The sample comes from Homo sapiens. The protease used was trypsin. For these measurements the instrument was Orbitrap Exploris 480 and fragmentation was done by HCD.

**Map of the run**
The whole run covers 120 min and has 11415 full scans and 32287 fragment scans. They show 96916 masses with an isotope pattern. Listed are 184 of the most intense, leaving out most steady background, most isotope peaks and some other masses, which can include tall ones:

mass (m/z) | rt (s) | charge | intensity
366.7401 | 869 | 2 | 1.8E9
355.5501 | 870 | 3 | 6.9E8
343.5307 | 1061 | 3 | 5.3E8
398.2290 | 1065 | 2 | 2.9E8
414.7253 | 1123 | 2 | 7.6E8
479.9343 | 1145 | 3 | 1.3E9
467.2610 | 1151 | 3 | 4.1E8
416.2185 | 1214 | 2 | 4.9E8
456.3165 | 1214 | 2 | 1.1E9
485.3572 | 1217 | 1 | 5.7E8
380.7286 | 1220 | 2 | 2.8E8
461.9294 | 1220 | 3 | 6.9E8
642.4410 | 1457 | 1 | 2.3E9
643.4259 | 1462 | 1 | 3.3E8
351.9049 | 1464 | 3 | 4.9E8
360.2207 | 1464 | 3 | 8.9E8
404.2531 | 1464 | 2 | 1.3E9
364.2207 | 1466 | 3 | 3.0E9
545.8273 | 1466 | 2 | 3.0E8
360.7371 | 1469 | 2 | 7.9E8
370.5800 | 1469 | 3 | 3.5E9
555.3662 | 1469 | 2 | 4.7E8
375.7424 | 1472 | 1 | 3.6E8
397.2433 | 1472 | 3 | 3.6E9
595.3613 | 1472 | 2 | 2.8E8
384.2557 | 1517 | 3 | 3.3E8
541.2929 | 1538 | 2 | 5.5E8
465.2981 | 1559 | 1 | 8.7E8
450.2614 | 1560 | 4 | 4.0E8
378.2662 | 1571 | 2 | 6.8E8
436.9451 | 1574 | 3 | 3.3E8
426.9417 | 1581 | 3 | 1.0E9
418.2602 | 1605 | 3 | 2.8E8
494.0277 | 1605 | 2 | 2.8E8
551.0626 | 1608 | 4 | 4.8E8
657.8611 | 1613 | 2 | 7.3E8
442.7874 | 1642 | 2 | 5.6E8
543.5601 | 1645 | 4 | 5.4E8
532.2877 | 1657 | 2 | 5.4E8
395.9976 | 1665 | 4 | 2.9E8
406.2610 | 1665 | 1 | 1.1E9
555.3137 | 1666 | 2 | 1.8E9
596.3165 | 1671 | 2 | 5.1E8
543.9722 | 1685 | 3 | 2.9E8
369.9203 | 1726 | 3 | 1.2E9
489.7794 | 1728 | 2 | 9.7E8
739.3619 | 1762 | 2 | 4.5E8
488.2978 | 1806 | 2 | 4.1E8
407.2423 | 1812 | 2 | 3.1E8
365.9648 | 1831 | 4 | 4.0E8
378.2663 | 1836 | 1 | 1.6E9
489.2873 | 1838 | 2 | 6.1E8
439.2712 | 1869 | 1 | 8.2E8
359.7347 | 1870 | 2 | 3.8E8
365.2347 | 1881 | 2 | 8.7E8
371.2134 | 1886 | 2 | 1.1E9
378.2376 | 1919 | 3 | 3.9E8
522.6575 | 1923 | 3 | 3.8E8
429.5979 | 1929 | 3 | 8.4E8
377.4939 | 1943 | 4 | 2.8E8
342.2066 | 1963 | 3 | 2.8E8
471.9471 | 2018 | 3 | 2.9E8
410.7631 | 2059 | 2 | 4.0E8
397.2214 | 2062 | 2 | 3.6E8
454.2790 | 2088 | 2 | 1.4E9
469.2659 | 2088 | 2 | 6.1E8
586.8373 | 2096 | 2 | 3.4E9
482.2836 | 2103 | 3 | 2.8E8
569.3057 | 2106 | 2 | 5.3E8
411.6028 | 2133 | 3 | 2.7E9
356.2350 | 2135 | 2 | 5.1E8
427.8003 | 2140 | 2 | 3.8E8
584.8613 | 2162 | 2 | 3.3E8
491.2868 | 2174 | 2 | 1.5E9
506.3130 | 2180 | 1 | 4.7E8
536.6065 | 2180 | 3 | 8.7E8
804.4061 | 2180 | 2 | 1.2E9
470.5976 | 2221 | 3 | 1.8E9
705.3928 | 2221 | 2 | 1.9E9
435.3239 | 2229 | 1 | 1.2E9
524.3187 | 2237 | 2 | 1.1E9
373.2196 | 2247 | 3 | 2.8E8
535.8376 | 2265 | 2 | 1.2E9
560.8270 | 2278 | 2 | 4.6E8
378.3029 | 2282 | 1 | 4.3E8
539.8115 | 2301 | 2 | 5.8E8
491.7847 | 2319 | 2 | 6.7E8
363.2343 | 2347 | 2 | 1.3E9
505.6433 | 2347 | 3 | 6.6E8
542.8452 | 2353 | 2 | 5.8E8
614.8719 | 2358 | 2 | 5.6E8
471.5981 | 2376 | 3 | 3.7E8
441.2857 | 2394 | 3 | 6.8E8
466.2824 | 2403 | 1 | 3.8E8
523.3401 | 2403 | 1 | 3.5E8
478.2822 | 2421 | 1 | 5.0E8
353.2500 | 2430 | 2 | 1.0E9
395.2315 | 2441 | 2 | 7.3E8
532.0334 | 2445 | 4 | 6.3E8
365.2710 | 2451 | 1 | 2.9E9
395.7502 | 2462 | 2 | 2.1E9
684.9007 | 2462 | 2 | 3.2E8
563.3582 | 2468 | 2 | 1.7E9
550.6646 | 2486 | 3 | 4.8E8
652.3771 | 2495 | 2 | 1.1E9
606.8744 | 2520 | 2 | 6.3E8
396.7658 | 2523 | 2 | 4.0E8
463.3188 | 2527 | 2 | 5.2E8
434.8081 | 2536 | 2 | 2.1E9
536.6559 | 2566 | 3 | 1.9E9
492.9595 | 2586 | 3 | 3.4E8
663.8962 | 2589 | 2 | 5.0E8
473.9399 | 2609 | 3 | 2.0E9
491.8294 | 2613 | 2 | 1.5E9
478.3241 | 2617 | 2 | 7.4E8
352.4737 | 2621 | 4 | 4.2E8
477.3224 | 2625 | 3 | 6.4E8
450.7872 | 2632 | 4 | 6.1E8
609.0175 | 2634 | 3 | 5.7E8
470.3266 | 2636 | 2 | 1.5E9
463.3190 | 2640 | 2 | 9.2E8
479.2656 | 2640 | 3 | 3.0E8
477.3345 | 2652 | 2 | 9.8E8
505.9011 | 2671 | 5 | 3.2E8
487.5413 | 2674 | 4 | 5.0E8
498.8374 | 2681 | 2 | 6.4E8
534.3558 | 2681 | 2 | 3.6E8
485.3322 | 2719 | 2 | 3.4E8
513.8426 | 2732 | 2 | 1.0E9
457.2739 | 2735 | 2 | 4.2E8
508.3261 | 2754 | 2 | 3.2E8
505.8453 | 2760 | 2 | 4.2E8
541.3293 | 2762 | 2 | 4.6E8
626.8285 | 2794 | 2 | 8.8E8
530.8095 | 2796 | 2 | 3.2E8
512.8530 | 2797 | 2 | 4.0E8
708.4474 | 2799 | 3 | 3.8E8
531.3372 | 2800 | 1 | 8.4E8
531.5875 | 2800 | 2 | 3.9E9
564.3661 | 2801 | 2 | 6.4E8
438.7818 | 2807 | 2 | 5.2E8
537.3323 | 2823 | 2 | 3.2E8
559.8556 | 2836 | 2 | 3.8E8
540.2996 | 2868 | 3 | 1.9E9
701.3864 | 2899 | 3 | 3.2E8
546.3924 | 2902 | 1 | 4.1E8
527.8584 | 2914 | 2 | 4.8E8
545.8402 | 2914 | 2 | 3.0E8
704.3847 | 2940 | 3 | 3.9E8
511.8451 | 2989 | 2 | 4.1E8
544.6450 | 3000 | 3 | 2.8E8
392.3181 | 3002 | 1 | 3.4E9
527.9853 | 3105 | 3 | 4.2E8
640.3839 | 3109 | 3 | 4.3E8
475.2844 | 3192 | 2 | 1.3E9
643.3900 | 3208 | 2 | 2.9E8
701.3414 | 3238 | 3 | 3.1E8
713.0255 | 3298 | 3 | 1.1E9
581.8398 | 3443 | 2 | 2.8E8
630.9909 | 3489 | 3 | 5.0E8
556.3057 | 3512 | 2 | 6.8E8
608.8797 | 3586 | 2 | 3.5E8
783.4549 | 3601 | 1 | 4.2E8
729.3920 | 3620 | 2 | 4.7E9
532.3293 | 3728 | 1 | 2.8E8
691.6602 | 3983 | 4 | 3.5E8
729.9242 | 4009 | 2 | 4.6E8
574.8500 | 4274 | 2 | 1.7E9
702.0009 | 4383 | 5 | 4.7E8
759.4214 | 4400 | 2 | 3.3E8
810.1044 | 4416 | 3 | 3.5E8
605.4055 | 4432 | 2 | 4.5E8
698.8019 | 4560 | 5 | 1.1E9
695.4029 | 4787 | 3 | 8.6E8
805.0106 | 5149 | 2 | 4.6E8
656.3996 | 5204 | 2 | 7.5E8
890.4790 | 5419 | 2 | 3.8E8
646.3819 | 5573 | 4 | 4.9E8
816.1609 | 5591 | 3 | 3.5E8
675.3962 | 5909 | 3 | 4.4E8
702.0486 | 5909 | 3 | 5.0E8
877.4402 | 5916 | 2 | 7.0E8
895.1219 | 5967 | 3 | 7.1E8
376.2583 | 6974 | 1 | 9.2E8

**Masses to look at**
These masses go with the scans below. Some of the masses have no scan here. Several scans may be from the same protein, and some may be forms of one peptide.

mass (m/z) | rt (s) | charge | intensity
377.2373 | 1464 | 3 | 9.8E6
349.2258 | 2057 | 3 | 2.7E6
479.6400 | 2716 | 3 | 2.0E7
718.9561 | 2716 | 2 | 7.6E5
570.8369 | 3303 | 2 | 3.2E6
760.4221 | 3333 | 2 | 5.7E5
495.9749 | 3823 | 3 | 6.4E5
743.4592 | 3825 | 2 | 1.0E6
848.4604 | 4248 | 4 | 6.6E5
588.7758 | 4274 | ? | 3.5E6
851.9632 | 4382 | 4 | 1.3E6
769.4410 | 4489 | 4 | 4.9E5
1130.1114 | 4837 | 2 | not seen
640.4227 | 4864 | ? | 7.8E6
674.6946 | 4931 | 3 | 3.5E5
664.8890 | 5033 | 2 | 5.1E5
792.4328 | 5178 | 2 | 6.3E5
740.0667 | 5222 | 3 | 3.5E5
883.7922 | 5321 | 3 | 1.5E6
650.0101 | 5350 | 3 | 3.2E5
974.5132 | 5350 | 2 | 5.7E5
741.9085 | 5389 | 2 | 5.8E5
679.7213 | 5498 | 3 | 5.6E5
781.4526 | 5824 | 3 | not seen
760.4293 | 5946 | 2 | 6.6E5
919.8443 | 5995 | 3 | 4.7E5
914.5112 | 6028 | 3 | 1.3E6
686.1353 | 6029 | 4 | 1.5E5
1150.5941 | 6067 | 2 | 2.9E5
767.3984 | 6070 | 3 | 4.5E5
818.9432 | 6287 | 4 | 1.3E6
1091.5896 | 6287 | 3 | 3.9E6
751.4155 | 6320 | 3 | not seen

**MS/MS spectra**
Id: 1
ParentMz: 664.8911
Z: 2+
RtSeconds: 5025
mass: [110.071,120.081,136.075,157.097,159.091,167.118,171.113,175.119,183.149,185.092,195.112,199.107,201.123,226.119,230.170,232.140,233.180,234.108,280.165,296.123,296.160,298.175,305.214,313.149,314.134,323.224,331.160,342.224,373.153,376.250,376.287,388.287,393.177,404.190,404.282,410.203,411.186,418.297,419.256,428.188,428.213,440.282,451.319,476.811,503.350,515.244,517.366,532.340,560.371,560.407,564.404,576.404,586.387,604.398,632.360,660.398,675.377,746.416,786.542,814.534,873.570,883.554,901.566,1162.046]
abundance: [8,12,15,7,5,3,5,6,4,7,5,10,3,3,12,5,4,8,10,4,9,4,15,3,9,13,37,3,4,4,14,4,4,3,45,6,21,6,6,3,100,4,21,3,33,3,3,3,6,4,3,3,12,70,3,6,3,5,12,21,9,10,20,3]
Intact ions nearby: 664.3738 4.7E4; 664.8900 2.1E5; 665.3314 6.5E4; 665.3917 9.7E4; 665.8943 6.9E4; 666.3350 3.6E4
Fragment ions:
157.097  internal-SP-CO
167.118  internal-PP-CO
171.113  internal-TP-CO
185.092  internal-SP
195.112  internal-PP
199.107  internal-TP
201.123  internal-VT
234.108  y2
280.165  internal-VTP-H2O
296.160  internal-PPT
298.175  internal-VTP
305.214  cleaved tag
313.149  y3-H2O
314.134  y3-NH3
331.160  y3
376.287  a1
404.282  b1
410.203  y4-H2O
411.186  y4-NH3
428.213  y4
503.350  b2
515.244  y5
576.404  a3
586.387  b3-H2O
604.398  b3
786.542  a5
814.534  b5
873.570  a6
883.554  b6-H2O
901.566  b6
Assignment: [TMTpro]-VVTPLSPPTN
Chance of being right: 99%

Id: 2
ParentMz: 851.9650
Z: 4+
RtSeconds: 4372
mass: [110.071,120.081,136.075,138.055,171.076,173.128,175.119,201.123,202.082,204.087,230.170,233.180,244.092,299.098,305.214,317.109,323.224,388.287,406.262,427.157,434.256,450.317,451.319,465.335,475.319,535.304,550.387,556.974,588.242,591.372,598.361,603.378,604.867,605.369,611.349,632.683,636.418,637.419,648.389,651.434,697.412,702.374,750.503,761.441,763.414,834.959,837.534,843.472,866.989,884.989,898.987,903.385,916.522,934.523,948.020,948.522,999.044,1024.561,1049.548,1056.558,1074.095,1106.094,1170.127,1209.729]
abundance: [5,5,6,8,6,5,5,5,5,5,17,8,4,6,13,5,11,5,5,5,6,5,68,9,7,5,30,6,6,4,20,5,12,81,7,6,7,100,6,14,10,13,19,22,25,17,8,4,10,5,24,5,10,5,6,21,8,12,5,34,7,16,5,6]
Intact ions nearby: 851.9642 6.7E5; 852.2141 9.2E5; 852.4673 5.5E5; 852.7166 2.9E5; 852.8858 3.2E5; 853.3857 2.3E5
Fragment ions: no assignments
Assignment: unidentified

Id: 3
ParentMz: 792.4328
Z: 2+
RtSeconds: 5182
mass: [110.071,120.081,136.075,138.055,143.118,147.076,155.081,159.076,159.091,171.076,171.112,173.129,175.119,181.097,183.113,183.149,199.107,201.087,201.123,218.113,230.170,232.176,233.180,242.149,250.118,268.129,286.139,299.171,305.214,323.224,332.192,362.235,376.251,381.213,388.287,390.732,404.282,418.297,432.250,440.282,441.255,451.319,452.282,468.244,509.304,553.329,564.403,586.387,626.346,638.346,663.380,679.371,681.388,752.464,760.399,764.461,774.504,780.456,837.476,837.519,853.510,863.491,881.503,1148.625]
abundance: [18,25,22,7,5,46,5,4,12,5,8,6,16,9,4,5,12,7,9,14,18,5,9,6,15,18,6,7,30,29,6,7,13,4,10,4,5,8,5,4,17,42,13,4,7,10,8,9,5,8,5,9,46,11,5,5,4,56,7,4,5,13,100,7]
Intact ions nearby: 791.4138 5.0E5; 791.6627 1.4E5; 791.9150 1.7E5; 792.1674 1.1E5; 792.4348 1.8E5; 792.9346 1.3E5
Fragment ions:
120.081  immonium F
147.076  y1
159.076  internal-SA
171.112  internal-TP-CO
173.129  internal-VT-CO
181.097  internal-TP-H2O
183.113  internal-VT-H2O
199.107  internal-TP
201.087  y2-NH3
201.123  internal-VT
218.113  y2
268.129  internal-PTS-H2O
286.139  internal-PTS
305.214  cleaved tag
452.282  b1
553.329  b2
663.380  b3-H2O
681.388  b3
752.464  a4
780.456  b4
853.510  a5
863.491  b5-H2O
881.503  b5
1148.625  b8-H2O
Assignment: [TMTpro]-FTQVTPTSLSAQ
Chance of being right: 99%

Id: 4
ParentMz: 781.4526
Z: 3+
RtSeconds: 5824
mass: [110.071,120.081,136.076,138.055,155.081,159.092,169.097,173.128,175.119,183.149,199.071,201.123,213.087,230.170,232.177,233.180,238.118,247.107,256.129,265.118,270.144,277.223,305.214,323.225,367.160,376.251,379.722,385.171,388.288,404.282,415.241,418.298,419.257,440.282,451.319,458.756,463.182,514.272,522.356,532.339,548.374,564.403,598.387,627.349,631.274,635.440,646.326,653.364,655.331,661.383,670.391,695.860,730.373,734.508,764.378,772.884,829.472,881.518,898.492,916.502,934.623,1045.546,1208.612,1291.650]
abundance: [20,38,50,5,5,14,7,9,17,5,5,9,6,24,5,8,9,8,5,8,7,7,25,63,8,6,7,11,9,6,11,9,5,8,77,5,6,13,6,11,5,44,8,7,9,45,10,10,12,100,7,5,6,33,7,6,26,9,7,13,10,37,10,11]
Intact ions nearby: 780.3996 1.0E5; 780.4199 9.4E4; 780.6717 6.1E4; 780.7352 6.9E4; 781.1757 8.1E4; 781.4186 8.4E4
Fragment ions:
136.076  immonium Y
169.097  internal-PA
173.128  internal-TV-CO
201.123  internal-TV
238.118  internal-PAS-H2O
247.107  internal-YT-H2O
256.129  internal-PAS
265.118  internal-YT
305.214  cleaved tag
385.171  internal-Q[Deamidated]PAS
419.257  b1
451.319  y1
532.339  b2
564.403  y2
635.440  y3
661.383  b3
734.508  y4
829.472  b5
898.492  b6-H2O
916.502  b6
934.623  y6
1045.546  b7
1208.612  b8
1291.650  b9-H2O
Assignment: [TMTpro]-NLQ[Deamidated]PASEYTVSLVAIK[TMTpro]
Chance of being right: 98%

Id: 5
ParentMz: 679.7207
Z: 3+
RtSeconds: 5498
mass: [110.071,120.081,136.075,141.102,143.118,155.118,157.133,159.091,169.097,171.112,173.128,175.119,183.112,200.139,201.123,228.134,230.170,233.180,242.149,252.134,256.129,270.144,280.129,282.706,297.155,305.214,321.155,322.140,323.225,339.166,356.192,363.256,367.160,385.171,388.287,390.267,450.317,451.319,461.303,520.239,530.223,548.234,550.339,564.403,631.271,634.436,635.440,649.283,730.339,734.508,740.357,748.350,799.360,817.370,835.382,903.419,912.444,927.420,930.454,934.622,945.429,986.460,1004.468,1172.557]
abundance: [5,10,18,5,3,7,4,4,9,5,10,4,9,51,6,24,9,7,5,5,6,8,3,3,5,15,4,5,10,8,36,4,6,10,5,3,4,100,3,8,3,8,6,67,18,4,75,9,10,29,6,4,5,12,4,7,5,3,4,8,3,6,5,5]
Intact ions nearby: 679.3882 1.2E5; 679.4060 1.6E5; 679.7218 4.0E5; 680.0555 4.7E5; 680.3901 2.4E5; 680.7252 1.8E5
Against scan 4, this peptide measures about 305.20 Da lighter. The peaks in common include scan 4's y1, y2, y3, y4 and y6. Shifted by that mass: that scan's b3 to 356.192, b7 to 740.357, b8 to 903.419.
Fragment ions:
136.075  immonium Y
141.102  internal-PA-CO
143.118  internal-VA-CO
169.097  internal-PA
171.112  internal-VA
173.128  internal-TV-CO
183.112  internal-TV-H2O
200.139  a2
201.123  internal-TV
228.134  b2
242.149  internal-LQ
256.129  internal-PAS
282.706  y2²⁺
297.155  internal-QPA
305.214  cleaved tag
339.166  b3-NH3
356.192  b3
385.171  internal-PASE
451.319  y1
548.234  internal-PASEY
564.403  y2
635.440  y3
649.283  internal-PASEYT
734.508  y4
740.357  b7
903.419  b8
934.622  y6
986.460  b9-H2O
1004.468  b9
1172.557  b11-H2O
Assignment: NLQPASEYTVSLVAIK[TMTpro]
Chance of being right: 99%

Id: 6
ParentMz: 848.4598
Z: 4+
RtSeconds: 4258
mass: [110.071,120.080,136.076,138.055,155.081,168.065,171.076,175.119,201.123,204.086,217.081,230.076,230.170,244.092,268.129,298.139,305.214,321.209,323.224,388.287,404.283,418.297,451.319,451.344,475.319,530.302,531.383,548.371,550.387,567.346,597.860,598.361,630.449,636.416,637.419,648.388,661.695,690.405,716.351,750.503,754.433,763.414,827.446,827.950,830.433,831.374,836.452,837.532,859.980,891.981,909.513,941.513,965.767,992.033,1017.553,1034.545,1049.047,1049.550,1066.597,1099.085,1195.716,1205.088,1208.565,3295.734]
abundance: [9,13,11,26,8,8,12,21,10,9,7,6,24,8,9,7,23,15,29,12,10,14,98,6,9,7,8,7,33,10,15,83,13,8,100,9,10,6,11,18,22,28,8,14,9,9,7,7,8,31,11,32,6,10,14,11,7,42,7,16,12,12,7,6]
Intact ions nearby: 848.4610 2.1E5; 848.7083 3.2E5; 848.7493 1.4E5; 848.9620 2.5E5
Fragment ions:
201.123  internal-VT
217.081  internal-TD
230.076  internal-DN
244.092  internal-QD
305.214  cleaved tag
451.319  y1
550.387  y2
598.361  b5²⁺
637.419  y3
648.388  b3
690.405  b7²⁺
750.503  y4
754.433  b8²⁺
763.414  b4
827.950  b9²⁺
837.532  y5
891.981  b10²⁺
941.513  b11²⁺
992.033  b12²⁺
1049.550  b13²⁺
1066.597  y7
1099.085  b14²⁺
1195.716  b5
Assignment: [TMTpro]-TEIDK[TMTpro]PSQM[Oxidation]QVTDVQDNSISVK[TMTpro]
Chance of being right: 99%

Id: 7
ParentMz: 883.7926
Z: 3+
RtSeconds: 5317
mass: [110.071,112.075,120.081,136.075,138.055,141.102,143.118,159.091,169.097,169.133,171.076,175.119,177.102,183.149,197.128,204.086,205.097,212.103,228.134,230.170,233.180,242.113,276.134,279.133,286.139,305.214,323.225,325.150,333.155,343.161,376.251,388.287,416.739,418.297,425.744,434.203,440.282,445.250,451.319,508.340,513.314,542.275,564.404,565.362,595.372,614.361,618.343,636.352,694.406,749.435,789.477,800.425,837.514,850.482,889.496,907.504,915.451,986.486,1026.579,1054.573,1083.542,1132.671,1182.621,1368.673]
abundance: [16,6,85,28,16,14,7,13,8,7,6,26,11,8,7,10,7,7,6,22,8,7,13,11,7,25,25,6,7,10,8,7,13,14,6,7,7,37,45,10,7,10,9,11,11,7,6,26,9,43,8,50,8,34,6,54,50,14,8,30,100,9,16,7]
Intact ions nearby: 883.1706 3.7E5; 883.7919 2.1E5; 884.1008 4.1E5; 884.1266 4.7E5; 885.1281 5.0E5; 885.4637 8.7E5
Fragment ions:
120.081  immonium F
141.102  internal-PA-CO
169.097  internal-PA
169.133  internal-VP-CO
175.119  y1
177.102  internal-GF-CO
197.128  internal-VP
205.097  internal-GF
228.134  internal-QV
276.134  internal-FQ
286.139  internal-VDA
305.214  cleaved tag
333.155  internal-GFQ
343.161  internal-QVD
434.203  internal-TGFQ
513.314  y4
542.275  y10²⁺
614.361  y5
618.343  b3-H2O
636.352  b3
749.435  b4
800.425  y7
850.482  b5
889.496  b6-H2O
907.504  b6
915.451  y8
986.486  y9
1026.579  a7
1054.573  b7
1083.542  y10
1182.621  b8
1368.673  y13
Assignment: [TMTpro]-TETITGFQVDAVPAN[Deamidated]GQ[Deamidated]TPIQR
Chance of being right: 98%

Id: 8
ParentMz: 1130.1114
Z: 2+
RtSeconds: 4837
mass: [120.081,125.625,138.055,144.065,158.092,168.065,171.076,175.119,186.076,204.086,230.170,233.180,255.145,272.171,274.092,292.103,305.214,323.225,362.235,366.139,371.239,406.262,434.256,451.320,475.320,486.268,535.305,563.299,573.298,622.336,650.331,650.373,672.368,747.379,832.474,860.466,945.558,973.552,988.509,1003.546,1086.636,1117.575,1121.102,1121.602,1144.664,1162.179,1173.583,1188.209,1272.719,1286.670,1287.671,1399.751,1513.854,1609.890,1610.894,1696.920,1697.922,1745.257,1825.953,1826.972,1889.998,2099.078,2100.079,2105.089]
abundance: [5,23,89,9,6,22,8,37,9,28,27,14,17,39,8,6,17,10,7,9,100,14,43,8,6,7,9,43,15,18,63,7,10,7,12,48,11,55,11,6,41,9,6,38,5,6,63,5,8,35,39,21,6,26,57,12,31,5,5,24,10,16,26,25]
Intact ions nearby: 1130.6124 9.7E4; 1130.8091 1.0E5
Fragment ions:
158.092  y1-NH3
175.119  y1
255.145  y2-NH3
272.171  y2
305.214  cleaved tag
371.239  y3
406.262  a1
434.256  b1
486.268  y4
535.305  a2
563.299  b2
573.298  y5
622.336  a3
650.331  b3
672.368  y6
747.379  b4
832.474  a5
860.466  b5
945.558  a6
973.552  b6
988.509  y9
1086.636  b7
1121.102  p-H2O²⁺
1121.602  p-NH3²⁺
1173.583  y11
1286.670  y12
1287.671  y12 13C
1609.890  y15
1696.920  y16
1825.953  y17
Assignment: [TMTpro]-EESPLLIGQQSTVSDVPR
Chance of being right: 99%

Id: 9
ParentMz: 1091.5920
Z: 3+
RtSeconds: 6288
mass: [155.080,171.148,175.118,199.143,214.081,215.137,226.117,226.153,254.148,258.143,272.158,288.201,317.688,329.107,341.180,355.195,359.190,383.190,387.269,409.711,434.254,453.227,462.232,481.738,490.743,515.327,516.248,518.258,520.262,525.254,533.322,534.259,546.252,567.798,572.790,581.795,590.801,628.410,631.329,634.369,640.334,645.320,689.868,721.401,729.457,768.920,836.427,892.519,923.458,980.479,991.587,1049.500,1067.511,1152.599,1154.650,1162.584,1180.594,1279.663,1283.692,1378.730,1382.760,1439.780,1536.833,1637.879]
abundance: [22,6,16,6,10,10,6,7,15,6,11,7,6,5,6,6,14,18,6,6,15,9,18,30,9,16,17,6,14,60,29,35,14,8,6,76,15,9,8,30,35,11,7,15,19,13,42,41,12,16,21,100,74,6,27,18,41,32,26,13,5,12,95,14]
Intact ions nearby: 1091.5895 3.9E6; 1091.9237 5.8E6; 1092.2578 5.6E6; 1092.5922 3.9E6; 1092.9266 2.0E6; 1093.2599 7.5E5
Fragment ions:
155.080  internal-PG
171.148  internal-VV-CO
175.118  y1
199.143  internal-VV
215.137  internal-LT
254.148  internal-PGV
258.143  internal-GSI
272.158  internal-GLT
288.201  y2
355.195  internal-TPGV
359.190  internal-SGLT
383.190  internal-PGVE
387.269  y3
434.254  b1
515.327  y4
533.322  b2
546.252  internal-PGVEY
628.410  y5
634.369  b3
645.320  internal-PGVEYV
721.401  b4
729.457  y6
768.920  y13²⁺
836.427  b5
892.519  y7
923.458  b6
980.479  b7
991.587  y8
1049.500  b8-H2O
1067.511  b8
1152.599  a9
1154.650  y9
1162.584  b9-H2O
1180.594  b9
1279.663  b10
1283.692  y10
1378.730  b11
1382.760  y11
1439.780  y12
1536.833  y13
1637.879  y14
Assignment: [TMTpro]-EVTSDSGSIVVSGLTPGVEYVYTIQVLR
Chance of being right: 99%

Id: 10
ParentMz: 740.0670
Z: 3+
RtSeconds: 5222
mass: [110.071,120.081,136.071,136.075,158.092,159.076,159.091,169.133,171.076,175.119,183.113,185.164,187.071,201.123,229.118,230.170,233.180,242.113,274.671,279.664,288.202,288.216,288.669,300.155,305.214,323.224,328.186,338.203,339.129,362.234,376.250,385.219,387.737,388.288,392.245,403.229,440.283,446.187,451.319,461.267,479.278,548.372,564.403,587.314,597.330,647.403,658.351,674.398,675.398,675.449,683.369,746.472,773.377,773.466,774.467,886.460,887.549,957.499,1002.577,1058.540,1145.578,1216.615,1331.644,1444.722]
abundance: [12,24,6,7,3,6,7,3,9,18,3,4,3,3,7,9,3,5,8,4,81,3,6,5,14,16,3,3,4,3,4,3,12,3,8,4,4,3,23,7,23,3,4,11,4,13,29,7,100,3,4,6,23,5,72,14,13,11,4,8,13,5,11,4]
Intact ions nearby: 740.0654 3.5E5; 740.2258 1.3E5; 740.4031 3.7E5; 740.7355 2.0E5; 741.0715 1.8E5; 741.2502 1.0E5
Fragment ions:
158.092  y1-NH3
159.076  internal-AS
175.119  y1
187.071  internal-DA
201.123  internal-ID-CO
229.118  internal-ID
288.202  y2
300.155  internal-IDA
305.214  cleaved tag
328.186  internal-VID
385.219  y3-H2O
392.245  b1
403.229  y3
461.267  b2-H2O
479.278  b2
587.314  y5
647.403  a4
658.351  y6
675.398  b4
746.472  a5
773.377  y7
774.467  b5
886.460  y8
887.549  b6
957.499  y9
1002.577  b7
1058.540  y10
1145.578  y11
1216.615  y12
1331.644  y13
1444.722  y14
Assignment: [TMTpro]-SSPVVIDASTAIDAPSN[Deamidated]LR
Chance of being right: 99%

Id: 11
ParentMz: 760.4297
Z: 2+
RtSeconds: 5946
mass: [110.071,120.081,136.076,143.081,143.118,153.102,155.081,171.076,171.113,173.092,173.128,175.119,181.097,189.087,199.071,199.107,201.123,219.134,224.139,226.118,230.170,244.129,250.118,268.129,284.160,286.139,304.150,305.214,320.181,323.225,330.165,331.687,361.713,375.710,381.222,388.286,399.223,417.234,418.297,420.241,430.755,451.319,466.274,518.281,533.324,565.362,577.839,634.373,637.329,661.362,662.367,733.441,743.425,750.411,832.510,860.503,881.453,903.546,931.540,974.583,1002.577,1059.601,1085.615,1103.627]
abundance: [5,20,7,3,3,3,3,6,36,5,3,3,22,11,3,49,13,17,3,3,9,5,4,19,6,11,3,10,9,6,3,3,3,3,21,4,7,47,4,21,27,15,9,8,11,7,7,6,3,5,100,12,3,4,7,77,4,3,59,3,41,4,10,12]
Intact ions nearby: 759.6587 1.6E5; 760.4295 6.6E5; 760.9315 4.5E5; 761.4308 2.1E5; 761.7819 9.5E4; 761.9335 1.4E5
Fragment ions:
143.081  internal-AA
143.118  internal-VA-CO
155.081  internal-AT-H2O
171.076  internal-TS-H2O
171.113  internal-VA
173.092  internal-AT
181.097  internal-TP-H2O
189.087  internal-TS
199.107  internal-TP
201.123  y2-H2O
219.134  y2
226.118  internal-AAT-H2O
244.129  internal-AAT
268.129  internal-PTS-H2O
286.139  internal-PTS
305.214  cleaved tag
320.181  y3
399.223  y4-H2O
417.234  y4
420.241  b1
518.281  y5
533.324  b2
634.373  a3
662.367  b3
743.425  b4-H2O
832.510  a5
860.503  b5
903.546  a6
931.540  b6
974.583  a7
1002.577  b7
1085.615  b8-H2O
1103.627  b8
Assignment: [TMTpro]-DLEVVAATPTSL
Chance of being right: 99%

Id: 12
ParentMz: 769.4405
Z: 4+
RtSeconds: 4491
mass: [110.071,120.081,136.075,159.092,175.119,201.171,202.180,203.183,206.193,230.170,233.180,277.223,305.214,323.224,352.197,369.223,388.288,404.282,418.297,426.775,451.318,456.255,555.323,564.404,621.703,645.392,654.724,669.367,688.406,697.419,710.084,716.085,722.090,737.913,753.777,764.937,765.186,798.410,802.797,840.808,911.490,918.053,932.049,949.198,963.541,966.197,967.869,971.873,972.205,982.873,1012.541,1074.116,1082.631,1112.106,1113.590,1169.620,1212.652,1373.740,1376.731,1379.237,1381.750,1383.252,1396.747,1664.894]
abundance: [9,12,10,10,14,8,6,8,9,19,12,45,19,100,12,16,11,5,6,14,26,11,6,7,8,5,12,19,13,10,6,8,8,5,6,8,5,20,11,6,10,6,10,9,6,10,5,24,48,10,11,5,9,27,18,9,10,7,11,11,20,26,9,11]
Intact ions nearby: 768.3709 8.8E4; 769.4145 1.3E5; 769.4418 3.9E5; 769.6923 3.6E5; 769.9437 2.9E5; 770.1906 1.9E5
Fragment ions:
175.119  y1
305.214  cleaved tag
352.197  y3-NH3
369.223  y3
426.775  b2²⁺
456.255  y4
555.323  y5
621.703  b12³⁺
654.724  b13³⁺
669.367  y6
688.406  b14³⁺
697.419  b7-NH3²⁺
722.090  b15³⁺
764.937  p-H2O⁴⁺
765.186  p-NH3⁴⁺
798.410  y7
802.797  b17³⁺
840.808  b18³⁺
911.490  y8
932.049  b12²⁺
1012.541  y9
1074.116  b15-NH3²⁺
1082.631  b15²⁺
1112.106  y21²⁺
1113.590  y10
1169.620  y22²⁺
1212.652  y11
1664.894  y16
Assignment: [TMTpro]-K[TMTpro]DTLTSRPAQGVVTTLENVSPPR
Chance of being right: 99%

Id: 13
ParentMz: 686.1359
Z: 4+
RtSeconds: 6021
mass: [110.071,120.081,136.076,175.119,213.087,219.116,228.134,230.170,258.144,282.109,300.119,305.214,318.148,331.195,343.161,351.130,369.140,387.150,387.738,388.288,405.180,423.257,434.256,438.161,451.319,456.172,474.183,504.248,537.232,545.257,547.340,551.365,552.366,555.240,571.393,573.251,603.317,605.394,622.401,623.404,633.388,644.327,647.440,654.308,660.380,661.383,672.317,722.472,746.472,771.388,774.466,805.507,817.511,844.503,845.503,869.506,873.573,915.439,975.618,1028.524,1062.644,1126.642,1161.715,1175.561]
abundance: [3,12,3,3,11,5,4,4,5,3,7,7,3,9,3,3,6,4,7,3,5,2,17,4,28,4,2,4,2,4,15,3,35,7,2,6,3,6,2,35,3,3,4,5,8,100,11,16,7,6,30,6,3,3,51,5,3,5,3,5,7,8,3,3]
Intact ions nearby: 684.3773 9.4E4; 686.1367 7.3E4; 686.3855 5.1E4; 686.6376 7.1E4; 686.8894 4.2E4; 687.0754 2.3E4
Fragment ions:
213.087  internal-PD
228.134  internal-IN
258.144  internal-SGL
282.109  internal-PDS-H2O
300.119  internal-PDS
305.214  cleaved tag
318.148  internal-GLM[Oxidation]
387.150  internal-PDSS
405.180  internal-SGLM[Oxidation]
434.256  b1
451.319  y1
474.183  internal-PDSSS
547.340  b2
552.366  y2
573.251  internal-PDSSSV
605.394  y3-H2O
623.404  y3
633.388  a3
661.383  b3
722.472  y4
746.472  a4
774.466  b4
805.507  y5-CH4SO
817.511  a5
845.503  b5
869.506  y5
975.618  y7-CH4SO
1062.644  y8-CH4SO
1126.642  y8
1161.715  y9-CH4SO
Assignment: [TMTpro]-EINLAPDSSSVVVSGLM[Oxidation]VATK[TMTpro]
Chance of being right: 99%

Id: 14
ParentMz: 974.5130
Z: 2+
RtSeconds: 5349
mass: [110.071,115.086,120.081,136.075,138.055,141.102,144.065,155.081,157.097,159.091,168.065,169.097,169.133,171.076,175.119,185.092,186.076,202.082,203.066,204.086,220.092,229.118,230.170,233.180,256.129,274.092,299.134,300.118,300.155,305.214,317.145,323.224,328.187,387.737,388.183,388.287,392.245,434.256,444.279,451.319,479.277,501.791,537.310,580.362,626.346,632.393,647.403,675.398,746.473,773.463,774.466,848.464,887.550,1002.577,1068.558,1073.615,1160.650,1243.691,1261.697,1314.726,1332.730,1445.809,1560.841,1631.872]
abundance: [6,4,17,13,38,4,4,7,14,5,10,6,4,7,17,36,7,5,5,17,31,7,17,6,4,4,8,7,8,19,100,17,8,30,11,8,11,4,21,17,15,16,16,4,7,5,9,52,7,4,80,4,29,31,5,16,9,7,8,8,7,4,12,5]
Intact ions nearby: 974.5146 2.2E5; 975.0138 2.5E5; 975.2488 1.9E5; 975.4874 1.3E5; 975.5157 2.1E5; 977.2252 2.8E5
Against scan 10, this peptide measures about 270.17 Da lighter. The peaks in common include that scan's b1, b2, b4, b5, b6 and b7. Moved by the same mass: scan 10's y5 to 317.145 (y3 here), y6 to 388.183 (y4 here).
Fragment ions:
141.102  internal-AP-CO
157.097  internal-SP-CO
169.097  internal-AP
185.092  internal-SP
202.082  y2-H2O
203.066  y2-NH3
220.092  y2
229.118  internal-ID
256.129  internal-APS
299.134  y3-H2O
300.118  y3-NH3
300.155  internal-IDA
305.214  cleaved tag
317.145  y3
328.187  internal-VID
388.183  y4
392.245  b1
479.277  b2
647.403  a4
675.398  b4
746.473  a5
774.466  b5
887.550  b6
1002.577  b7
1073.615  b8
1160.650  b9
1243.691  b10-H2O
1261.697  b10
1314.726  b11-H2O
1332.730  b11
1445.809  b12
1560.841  b13
1631.872  b14
Assignment: [TMTpro]-SSPVVIDASTAIDAPSN
Chance of being right: 99%

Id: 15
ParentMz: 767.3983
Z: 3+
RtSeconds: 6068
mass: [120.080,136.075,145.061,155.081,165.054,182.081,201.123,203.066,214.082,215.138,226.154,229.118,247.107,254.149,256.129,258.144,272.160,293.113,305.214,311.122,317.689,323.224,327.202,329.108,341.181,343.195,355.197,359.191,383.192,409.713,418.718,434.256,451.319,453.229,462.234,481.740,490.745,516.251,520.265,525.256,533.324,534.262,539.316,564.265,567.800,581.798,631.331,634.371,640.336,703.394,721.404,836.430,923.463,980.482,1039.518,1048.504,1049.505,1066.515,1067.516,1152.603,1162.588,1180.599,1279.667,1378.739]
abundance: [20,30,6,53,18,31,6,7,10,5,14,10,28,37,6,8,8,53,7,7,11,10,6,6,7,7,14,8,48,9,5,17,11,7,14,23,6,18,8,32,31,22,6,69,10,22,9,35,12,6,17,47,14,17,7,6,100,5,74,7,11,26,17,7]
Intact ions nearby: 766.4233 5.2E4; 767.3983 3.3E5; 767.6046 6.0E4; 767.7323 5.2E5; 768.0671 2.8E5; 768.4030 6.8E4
Compared with scan 9, the neutral mass is about 972.58 Da lighter. The peaks in common include scan 9's b4, b5, b6, b7, b8, b9, b10 and b11. Moved by the same mass: scan 9's y13 to 564.265 (y5 here).
Fragment ions:
136.075  immonium Y
145.061  internal-SG
155.081  internal-PG
182.081  y1
201.123  internal-VT
203.066  internal-SD
215.138  internal-LT
229.118  internal-VE
254.149  internal-PGV
256.129  internal-TPG
258.144  internal-GSI
272.160  internal-GLT
293.113  y2-H2O
305.214  cleaved tag
311.122  y2
343.195  internal-VVSG
355.197  internal-TPGV
359.191  internal-SGLT
383.192  internal-PGVE
434.256  b1
533.324  b2
564.265  y5
634.371  b3
703.394  b4-H2O
721.404  b4
836.430  b5
923.463  b6
980.482  b7
1039.518  a8
1049.505  b8-H2O
1067.516  b8
1152.603  a9
1162.588  b9-H2O
1180.599  b9
1279.667  b10
1378.739  b11
Assignment: [TMTpro]-EVTSDSGSIVVSGLTPGVEY
Chance of being right: 99%

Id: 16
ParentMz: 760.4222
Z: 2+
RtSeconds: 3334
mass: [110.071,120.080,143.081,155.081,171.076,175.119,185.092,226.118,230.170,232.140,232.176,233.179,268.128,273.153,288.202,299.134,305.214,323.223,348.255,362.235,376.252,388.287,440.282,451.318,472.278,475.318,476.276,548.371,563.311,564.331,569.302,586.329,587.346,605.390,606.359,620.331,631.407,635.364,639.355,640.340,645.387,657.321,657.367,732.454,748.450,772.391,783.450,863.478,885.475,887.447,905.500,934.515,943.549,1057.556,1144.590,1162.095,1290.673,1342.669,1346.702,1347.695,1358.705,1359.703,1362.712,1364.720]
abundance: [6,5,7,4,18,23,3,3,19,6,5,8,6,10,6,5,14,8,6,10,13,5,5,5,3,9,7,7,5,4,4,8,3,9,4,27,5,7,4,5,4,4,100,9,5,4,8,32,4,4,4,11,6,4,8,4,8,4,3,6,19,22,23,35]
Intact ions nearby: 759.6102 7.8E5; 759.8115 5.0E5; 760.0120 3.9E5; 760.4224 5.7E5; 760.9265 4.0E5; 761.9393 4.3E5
Fragment ions:
175.119  y1
288.202  y2
299.134  internal-PSN
305.214  cleaved tag
348.255  a1
376.252  b1
564.331  b3
569.302  y5-NH3
586.329  y5
635.364  b4
639.355  y6-H2O
640.340  y6-NH3
657.367  y6
748.450  b5
772.391  y7
863.478  b6
885.475  y8
934.515  b7
1057.556  y10
1144.590  y11
Assignment: [TMTpro]-ASTAIDAPSNLR
Chance of being right: 99%

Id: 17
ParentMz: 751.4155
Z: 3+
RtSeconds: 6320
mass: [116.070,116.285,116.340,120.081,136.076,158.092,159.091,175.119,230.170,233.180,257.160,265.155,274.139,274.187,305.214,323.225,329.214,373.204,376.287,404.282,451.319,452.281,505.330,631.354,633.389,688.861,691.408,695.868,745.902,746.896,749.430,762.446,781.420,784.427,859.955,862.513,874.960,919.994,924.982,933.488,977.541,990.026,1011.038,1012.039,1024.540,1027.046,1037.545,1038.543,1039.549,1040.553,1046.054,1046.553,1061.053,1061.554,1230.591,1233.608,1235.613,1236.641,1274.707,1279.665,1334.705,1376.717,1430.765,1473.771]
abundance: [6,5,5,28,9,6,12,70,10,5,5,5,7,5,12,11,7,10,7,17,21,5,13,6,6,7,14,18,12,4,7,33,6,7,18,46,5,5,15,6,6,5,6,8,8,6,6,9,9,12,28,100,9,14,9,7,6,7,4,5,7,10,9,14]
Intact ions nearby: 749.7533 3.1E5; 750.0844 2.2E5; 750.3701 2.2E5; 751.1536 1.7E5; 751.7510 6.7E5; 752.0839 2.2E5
Fragment ions: no assignments
Assignment: not identified

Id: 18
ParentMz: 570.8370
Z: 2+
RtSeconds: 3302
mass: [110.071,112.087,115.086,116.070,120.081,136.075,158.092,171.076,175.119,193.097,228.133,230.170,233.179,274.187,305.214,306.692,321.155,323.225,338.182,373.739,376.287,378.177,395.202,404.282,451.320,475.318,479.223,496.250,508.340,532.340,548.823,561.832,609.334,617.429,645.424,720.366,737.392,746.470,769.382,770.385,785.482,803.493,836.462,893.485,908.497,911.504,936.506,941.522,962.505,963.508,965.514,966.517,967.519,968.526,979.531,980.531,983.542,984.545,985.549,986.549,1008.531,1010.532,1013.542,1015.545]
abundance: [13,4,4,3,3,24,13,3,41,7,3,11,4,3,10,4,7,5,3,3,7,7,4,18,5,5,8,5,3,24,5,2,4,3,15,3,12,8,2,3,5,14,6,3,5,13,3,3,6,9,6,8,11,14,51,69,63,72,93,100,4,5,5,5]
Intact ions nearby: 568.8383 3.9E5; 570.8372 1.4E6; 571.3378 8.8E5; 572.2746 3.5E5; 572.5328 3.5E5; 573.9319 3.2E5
Fragment ions:
112.087  immonium R-NH3
136.075  immonium Y
158.092  y1-NH3
175.119  y1
305.214  cleaved tag
321.155  y2-NH3
338.182  y2
376.287  a1
378.177  y3-NH3
395.202  y3
404.282  b1
479.223  y4-NH3
496.250  y4
532.340  b2
561.832  p-H2O²⁺
609.334  y5
617.429  a3
645.424  b3
720.366  y6-NH3
737.392  y6
746.470  b4
785.482  b5-H2O
803.493  b5
Assignment: [TMTpro]-VQLTGYR
Chance of being right: 99%

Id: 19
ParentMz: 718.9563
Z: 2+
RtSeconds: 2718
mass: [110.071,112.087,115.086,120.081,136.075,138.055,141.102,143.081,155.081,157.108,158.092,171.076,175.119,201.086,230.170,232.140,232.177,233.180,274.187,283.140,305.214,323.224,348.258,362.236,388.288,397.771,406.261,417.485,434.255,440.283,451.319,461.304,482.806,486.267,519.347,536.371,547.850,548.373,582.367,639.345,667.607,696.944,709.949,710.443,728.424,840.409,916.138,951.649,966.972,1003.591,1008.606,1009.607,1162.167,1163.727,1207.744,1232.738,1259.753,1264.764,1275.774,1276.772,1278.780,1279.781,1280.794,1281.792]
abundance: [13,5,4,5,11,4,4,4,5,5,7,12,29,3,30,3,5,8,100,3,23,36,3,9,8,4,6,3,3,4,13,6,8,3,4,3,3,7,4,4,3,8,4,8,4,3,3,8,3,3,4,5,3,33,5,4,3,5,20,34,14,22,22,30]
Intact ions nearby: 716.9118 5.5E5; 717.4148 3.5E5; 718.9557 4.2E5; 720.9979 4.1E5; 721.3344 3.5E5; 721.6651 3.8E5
Fragment ions:
112.087  immonium R-NH3
157.108  y1-H2O
158.092  y1-NH3
175.119  y1
274.187  y2
305.214  cleaved tag
406.261  b1
486.267  y4
519.347  b2
582.367  b5²⁺
709.949  p-H2O²⁺
710.443  p-NH3²⁺
951.649  b3
1163.727  b5
Assignment: [TMTpro]-TIK[TMTpro]PDVR
Chance of being right: 85%
Lower-ranked matches: anything else (confidence 15%)

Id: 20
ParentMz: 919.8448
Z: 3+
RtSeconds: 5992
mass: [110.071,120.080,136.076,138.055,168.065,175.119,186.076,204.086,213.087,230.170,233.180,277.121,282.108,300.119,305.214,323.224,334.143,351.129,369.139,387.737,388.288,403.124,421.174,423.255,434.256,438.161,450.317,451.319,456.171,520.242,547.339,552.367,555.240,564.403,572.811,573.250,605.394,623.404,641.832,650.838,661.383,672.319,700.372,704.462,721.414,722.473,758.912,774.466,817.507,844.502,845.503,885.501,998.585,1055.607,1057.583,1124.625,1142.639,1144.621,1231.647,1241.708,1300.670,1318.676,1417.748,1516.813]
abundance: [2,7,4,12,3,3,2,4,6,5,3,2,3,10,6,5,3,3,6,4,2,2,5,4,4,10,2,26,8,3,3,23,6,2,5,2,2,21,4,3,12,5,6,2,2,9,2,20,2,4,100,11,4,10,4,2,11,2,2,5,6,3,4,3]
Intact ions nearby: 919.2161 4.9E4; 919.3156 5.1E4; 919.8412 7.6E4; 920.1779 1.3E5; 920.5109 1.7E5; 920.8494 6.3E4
Against scan 13, this peptide measures about 16.00 Da heavier. Recurring here: that scan's b2, b3, b4, b5, y1, y2, y3 and y4. Moved by the same mass: that scan's y5 to 885.501, y8 to 1142.639.
Fragment ions:
213.087  internal-PD
277.121  internal-LM[Dioxidation]
282.108  internal-PDS-H2O
300.119  internal-PDS
305.214  cleaved tag
334.143  internal-GLM[Dioxidation]
421.174  internal-SGLM[Dioxidation]
434.256  b1
451.319  y1
547.339  b2
552.367  y2
573.250  internal-PDSSSV
605.394  y3-H2O
623.404  y3
661.383  b3
704.462  y4-H2O
722.473  y4
774.466  b4
817.507  a5
845.503  b5
885.501  y5
998.585  y6
1055.607  y7
1057.583  b7
1124.625  y8-H2O
1142.639  y8
1144.621  b8
1231.647  b9
1241.708  y9
1300.670  b10-H2O
1318.676  b10
1417.748  b11
1516.813  b12
Assignment: [TMTpro]-EINLAPDSSSVVVSGLM[Dioxidation]VATK[TMTpro]
Chance of being right: 90%

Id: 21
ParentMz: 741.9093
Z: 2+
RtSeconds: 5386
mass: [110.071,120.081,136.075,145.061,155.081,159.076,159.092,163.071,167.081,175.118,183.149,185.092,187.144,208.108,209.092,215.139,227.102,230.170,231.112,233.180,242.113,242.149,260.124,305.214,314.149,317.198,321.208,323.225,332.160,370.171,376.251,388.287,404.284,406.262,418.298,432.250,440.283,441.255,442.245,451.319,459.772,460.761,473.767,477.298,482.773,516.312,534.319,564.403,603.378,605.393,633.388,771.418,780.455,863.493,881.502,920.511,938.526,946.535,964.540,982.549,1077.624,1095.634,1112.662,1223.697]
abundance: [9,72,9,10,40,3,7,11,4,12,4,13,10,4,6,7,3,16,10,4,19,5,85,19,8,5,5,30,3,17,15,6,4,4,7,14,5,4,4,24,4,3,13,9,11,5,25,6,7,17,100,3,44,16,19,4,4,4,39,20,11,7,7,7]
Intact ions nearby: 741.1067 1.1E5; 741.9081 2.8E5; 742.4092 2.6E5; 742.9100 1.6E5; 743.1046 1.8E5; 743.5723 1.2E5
Fragment ions:
120.081  immonium F
145.061  y2-H2O
155.081  internal-PG
159.076  internal-TG
163.071  y2
187.144  internal-TL-CO
215.139  internal-TL
242.113  y3-H2O
242.149  internal-LQ
260.124  y3
305.214  cleaved tag
370.171  y4-H2O
376.251  b1
477.298  b2
516.312  b3-H2O
534.319  b3
605.393  a4
633.388  b4
780.455  b5
863.493  b6-H2O
881.502  b6
964.540  b7-H2O
982.549  b7
1077.624  b8-H2O
1095.634  b8
1223.697  b9
Assignment: [TMTpro]-ATGVFTTLQPGS
Chance of being right: 99%

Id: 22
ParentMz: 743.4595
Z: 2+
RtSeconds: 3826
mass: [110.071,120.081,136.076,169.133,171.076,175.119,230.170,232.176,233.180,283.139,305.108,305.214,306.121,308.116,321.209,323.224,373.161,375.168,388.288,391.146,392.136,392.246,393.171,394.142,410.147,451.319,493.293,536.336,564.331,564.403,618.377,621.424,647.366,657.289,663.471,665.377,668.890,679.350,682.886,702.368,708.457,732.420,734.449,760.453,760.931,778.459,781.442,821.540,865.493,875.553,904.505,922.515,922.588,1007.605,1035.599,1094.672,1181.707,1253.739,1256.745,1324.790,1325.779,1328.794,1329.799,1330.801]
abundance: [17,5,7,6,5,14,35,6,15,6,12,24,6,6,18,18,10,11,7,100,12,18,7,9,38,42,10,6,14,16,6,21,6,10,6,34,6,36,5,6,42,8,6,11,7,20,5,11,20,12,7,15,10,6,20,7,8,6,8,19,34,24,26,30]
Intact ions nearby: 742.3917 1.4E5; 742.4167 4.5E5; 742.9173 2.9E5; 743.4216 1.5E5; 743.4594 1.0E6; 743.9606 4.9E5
Fragment ions:
305.214  cleaved tag
392.246  b1
451.319  y1
493.293  b2
536.336  a3
564.331  b3
564.403  y2
621.424  y3
647.366  b4-H2O
665.377  b4
708.457  y4
734.449  p-H2O²⁺
760.453  b5-H2O
778.459  b5
821.540  y5
865.493  b6
904.505  b7-H2O
922.515  b7
922.588  y6
1007.605  a8
1035.599  b8
1094.672  y8
Assignment: [TMTpro]-STATISGLK[TMTpro]
Chance of being right: 99%

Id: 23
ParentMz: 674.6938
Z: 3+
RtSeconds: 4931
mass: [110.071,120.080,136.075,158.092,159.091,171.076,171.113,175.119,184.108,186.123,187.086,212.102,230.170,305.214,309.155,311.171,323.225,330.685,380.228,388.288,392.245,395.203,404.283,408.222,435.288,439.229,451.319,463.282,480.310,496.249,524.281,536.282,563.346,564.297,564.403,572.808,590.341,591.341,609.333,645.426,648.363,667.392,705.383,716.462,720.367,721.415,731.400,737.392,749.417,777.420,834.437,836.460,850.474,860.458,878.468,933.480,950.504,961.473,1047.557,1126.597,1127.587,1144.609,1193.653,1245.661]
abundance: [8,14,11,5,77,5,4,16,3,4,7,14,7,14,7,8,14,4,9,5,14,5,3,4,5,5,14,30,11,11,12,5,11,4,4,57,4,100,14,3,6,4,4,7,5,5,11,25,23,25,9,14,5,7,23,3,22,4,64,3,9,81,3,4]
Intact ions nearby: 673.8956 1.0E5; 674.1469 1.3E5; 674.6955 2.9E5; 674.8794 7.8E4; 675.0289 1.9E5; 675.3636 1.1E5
Relative to scan 18, the neutral mass is about 881.40 Da heavier. The peaks in common include scan 18's y1, y3, y4, y5 and y6.
Fragment ions:
136.075  immonium Y
158.092  y1-NH3
159.091  immonium W
175.119  y1
184.108  internal-PN-CO
212.102  internal-PN
305.214  cleaved tag
309.155  internal-PPN
311.171  internal-PNV
392.245  b1
395.203  y3
408.222  internal-PPNV
435.288  a2
439.229  internal-PNVQ
463.282  b2
496.249  y4
524.281  y9²⁺
536.282  internal-PPNVQ
563.346  a3
564.297  y10-NH3²⁺
572.808  y10²⁺
591.341  b3
609.333  y5
720.367  y6-NH3
737.392  y6
777.420  b4
836.460  y7
850.474  a5
860.458  b5-H2O
878.468  b5
933.480  y8-NH3
950.504  y8
1047.557  y9
1126.597  y10-H2O
1127.587  y10-NH3
1144.609  y10
1245.661  y11
Assignment: [TMTpro]-SAQWTPPNVQLTGYR
Chance of being right: 99%

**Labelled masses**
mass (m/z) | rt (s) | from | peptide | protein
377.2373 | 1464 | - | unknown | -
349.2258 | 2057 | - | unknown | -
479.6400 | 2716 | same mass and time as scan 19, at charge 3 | [TMTpro]-TIK[TMTpro]PDVR | FN1
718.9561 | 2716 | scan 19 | [TMTpro]-TIK[TMTpro]PDVR | FN1
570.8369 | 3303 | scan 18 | [TMTpro]-VQLTGYR | FN1
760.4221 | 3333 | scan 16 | [TMTpro]-ASTAIDAPSNLR | FN1
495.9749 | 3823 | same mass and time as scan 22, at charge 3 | [TMTpro]-STATISGLK[TMTpro] | FN1
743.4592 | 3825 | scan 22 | [TMTpro]-STATISGLK[TMTpro] | FN1
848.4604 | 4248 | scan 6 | [TMTpro]-TEIDK[TMTpro]PSQM[Oxidation]QVTDVQDNSISVK[TMTpro] | FN1
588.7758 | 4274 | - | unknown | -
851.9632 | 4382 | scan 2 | unknown | -
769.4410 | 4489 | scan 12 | [TMTpro]-K[TMTpro]DTLTSRPAQGVVTTLENVSPPR | FN1
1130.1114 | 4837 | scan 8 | [TMTpro]-EESPLLIGQQSTVSDVPR | FN1
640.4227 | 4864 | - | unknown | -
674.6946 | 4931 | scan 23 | [TMTpro]-SAQWTPPNVQLTGYR | FN1
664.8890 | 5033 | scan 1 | [TMTpro]-VVTPLSPPTN | FN1
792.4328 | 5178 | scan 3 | [TMTpro]-FTQVTPTSLSAQ | FN1
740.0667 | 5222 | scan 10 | [TMTpro]-SSPVVIDASTAIDAPSN[Deamidated]LR | FN1
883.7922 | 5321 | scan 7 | [TMTpro]-TETITGFQVDAVPAN[Deamidated]GQ[Deamidated]TPIQR | FN1
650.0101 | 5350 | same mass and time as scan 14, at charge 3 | [TMTpro]-SSPVVIDASTAIDAPSN | FN1
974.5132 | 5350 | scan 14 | [TMTpro]-SSPVVIDASTAIDAPSN | FN1
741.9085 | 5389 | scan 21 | [TMTpro]-ATGVFTTLQPGS | FN1
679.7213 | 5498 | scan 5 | NLQPASEYTVSLVAIK[TMTpro] | FN1
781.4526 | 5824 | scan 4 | [TMTpro]-NLQ[Deamidated]PASEYTVSLVAIK[TMTpro] | FN1
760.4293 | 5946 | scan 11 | [TMTpro]-DLEVVAATPTSL | FN1
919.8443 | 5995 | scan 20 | [TMTpro]-EINLAPDSSSVVVSGLM[Dioxidation]VATK[TMTpro] | FN1
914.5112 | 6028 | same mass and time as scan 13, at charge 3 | [TMTpro]-EINLAPDSSSVVVSGLM[Oxidation]VATK[TMTpro] | FN1
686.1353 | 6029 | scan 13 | [TMTpro]-EINLAPDSSSVVVSGLM[Oxidation]VATK[TMTpro] | FN1
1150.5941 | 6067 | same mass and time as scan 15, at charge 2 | [TMTpro]-EVTSDSGSIVVSGLTPGVEY | FN1
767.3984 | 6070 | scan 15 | [TMTpro]-EVTSDSGSIVVSGLTPGVEY | FN1
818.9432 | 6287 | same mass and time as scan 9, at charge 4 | [TMTpro]-EVTSDSGSIVVSGLTPGVEYVYTIQVLR | FN1
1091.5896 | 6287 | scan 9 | [TMTpro]-EVTSDSGSIVVSGLTPGVEYVYTIQVLR | FN1
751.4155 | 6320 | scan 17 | unknown | -

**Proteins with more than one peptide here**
- Scans 1, 3, 4, 5, 6, 7, 8, 9, 10, 11, 12, 13, 14, 15, 16, 18, 19, 20, 21, 22 and 23: 19 peptides of Fibronectin (FN1, P02751). These scans cover residues 1055-1070, 1078-1089, 1130-1157, 1170-1179, 1526-1555, 1592-1600, 1631-1652, 1821-1844, 1858-1878, 1887-1909, 1929-1957 and 1983-2001 of its 2477 residues.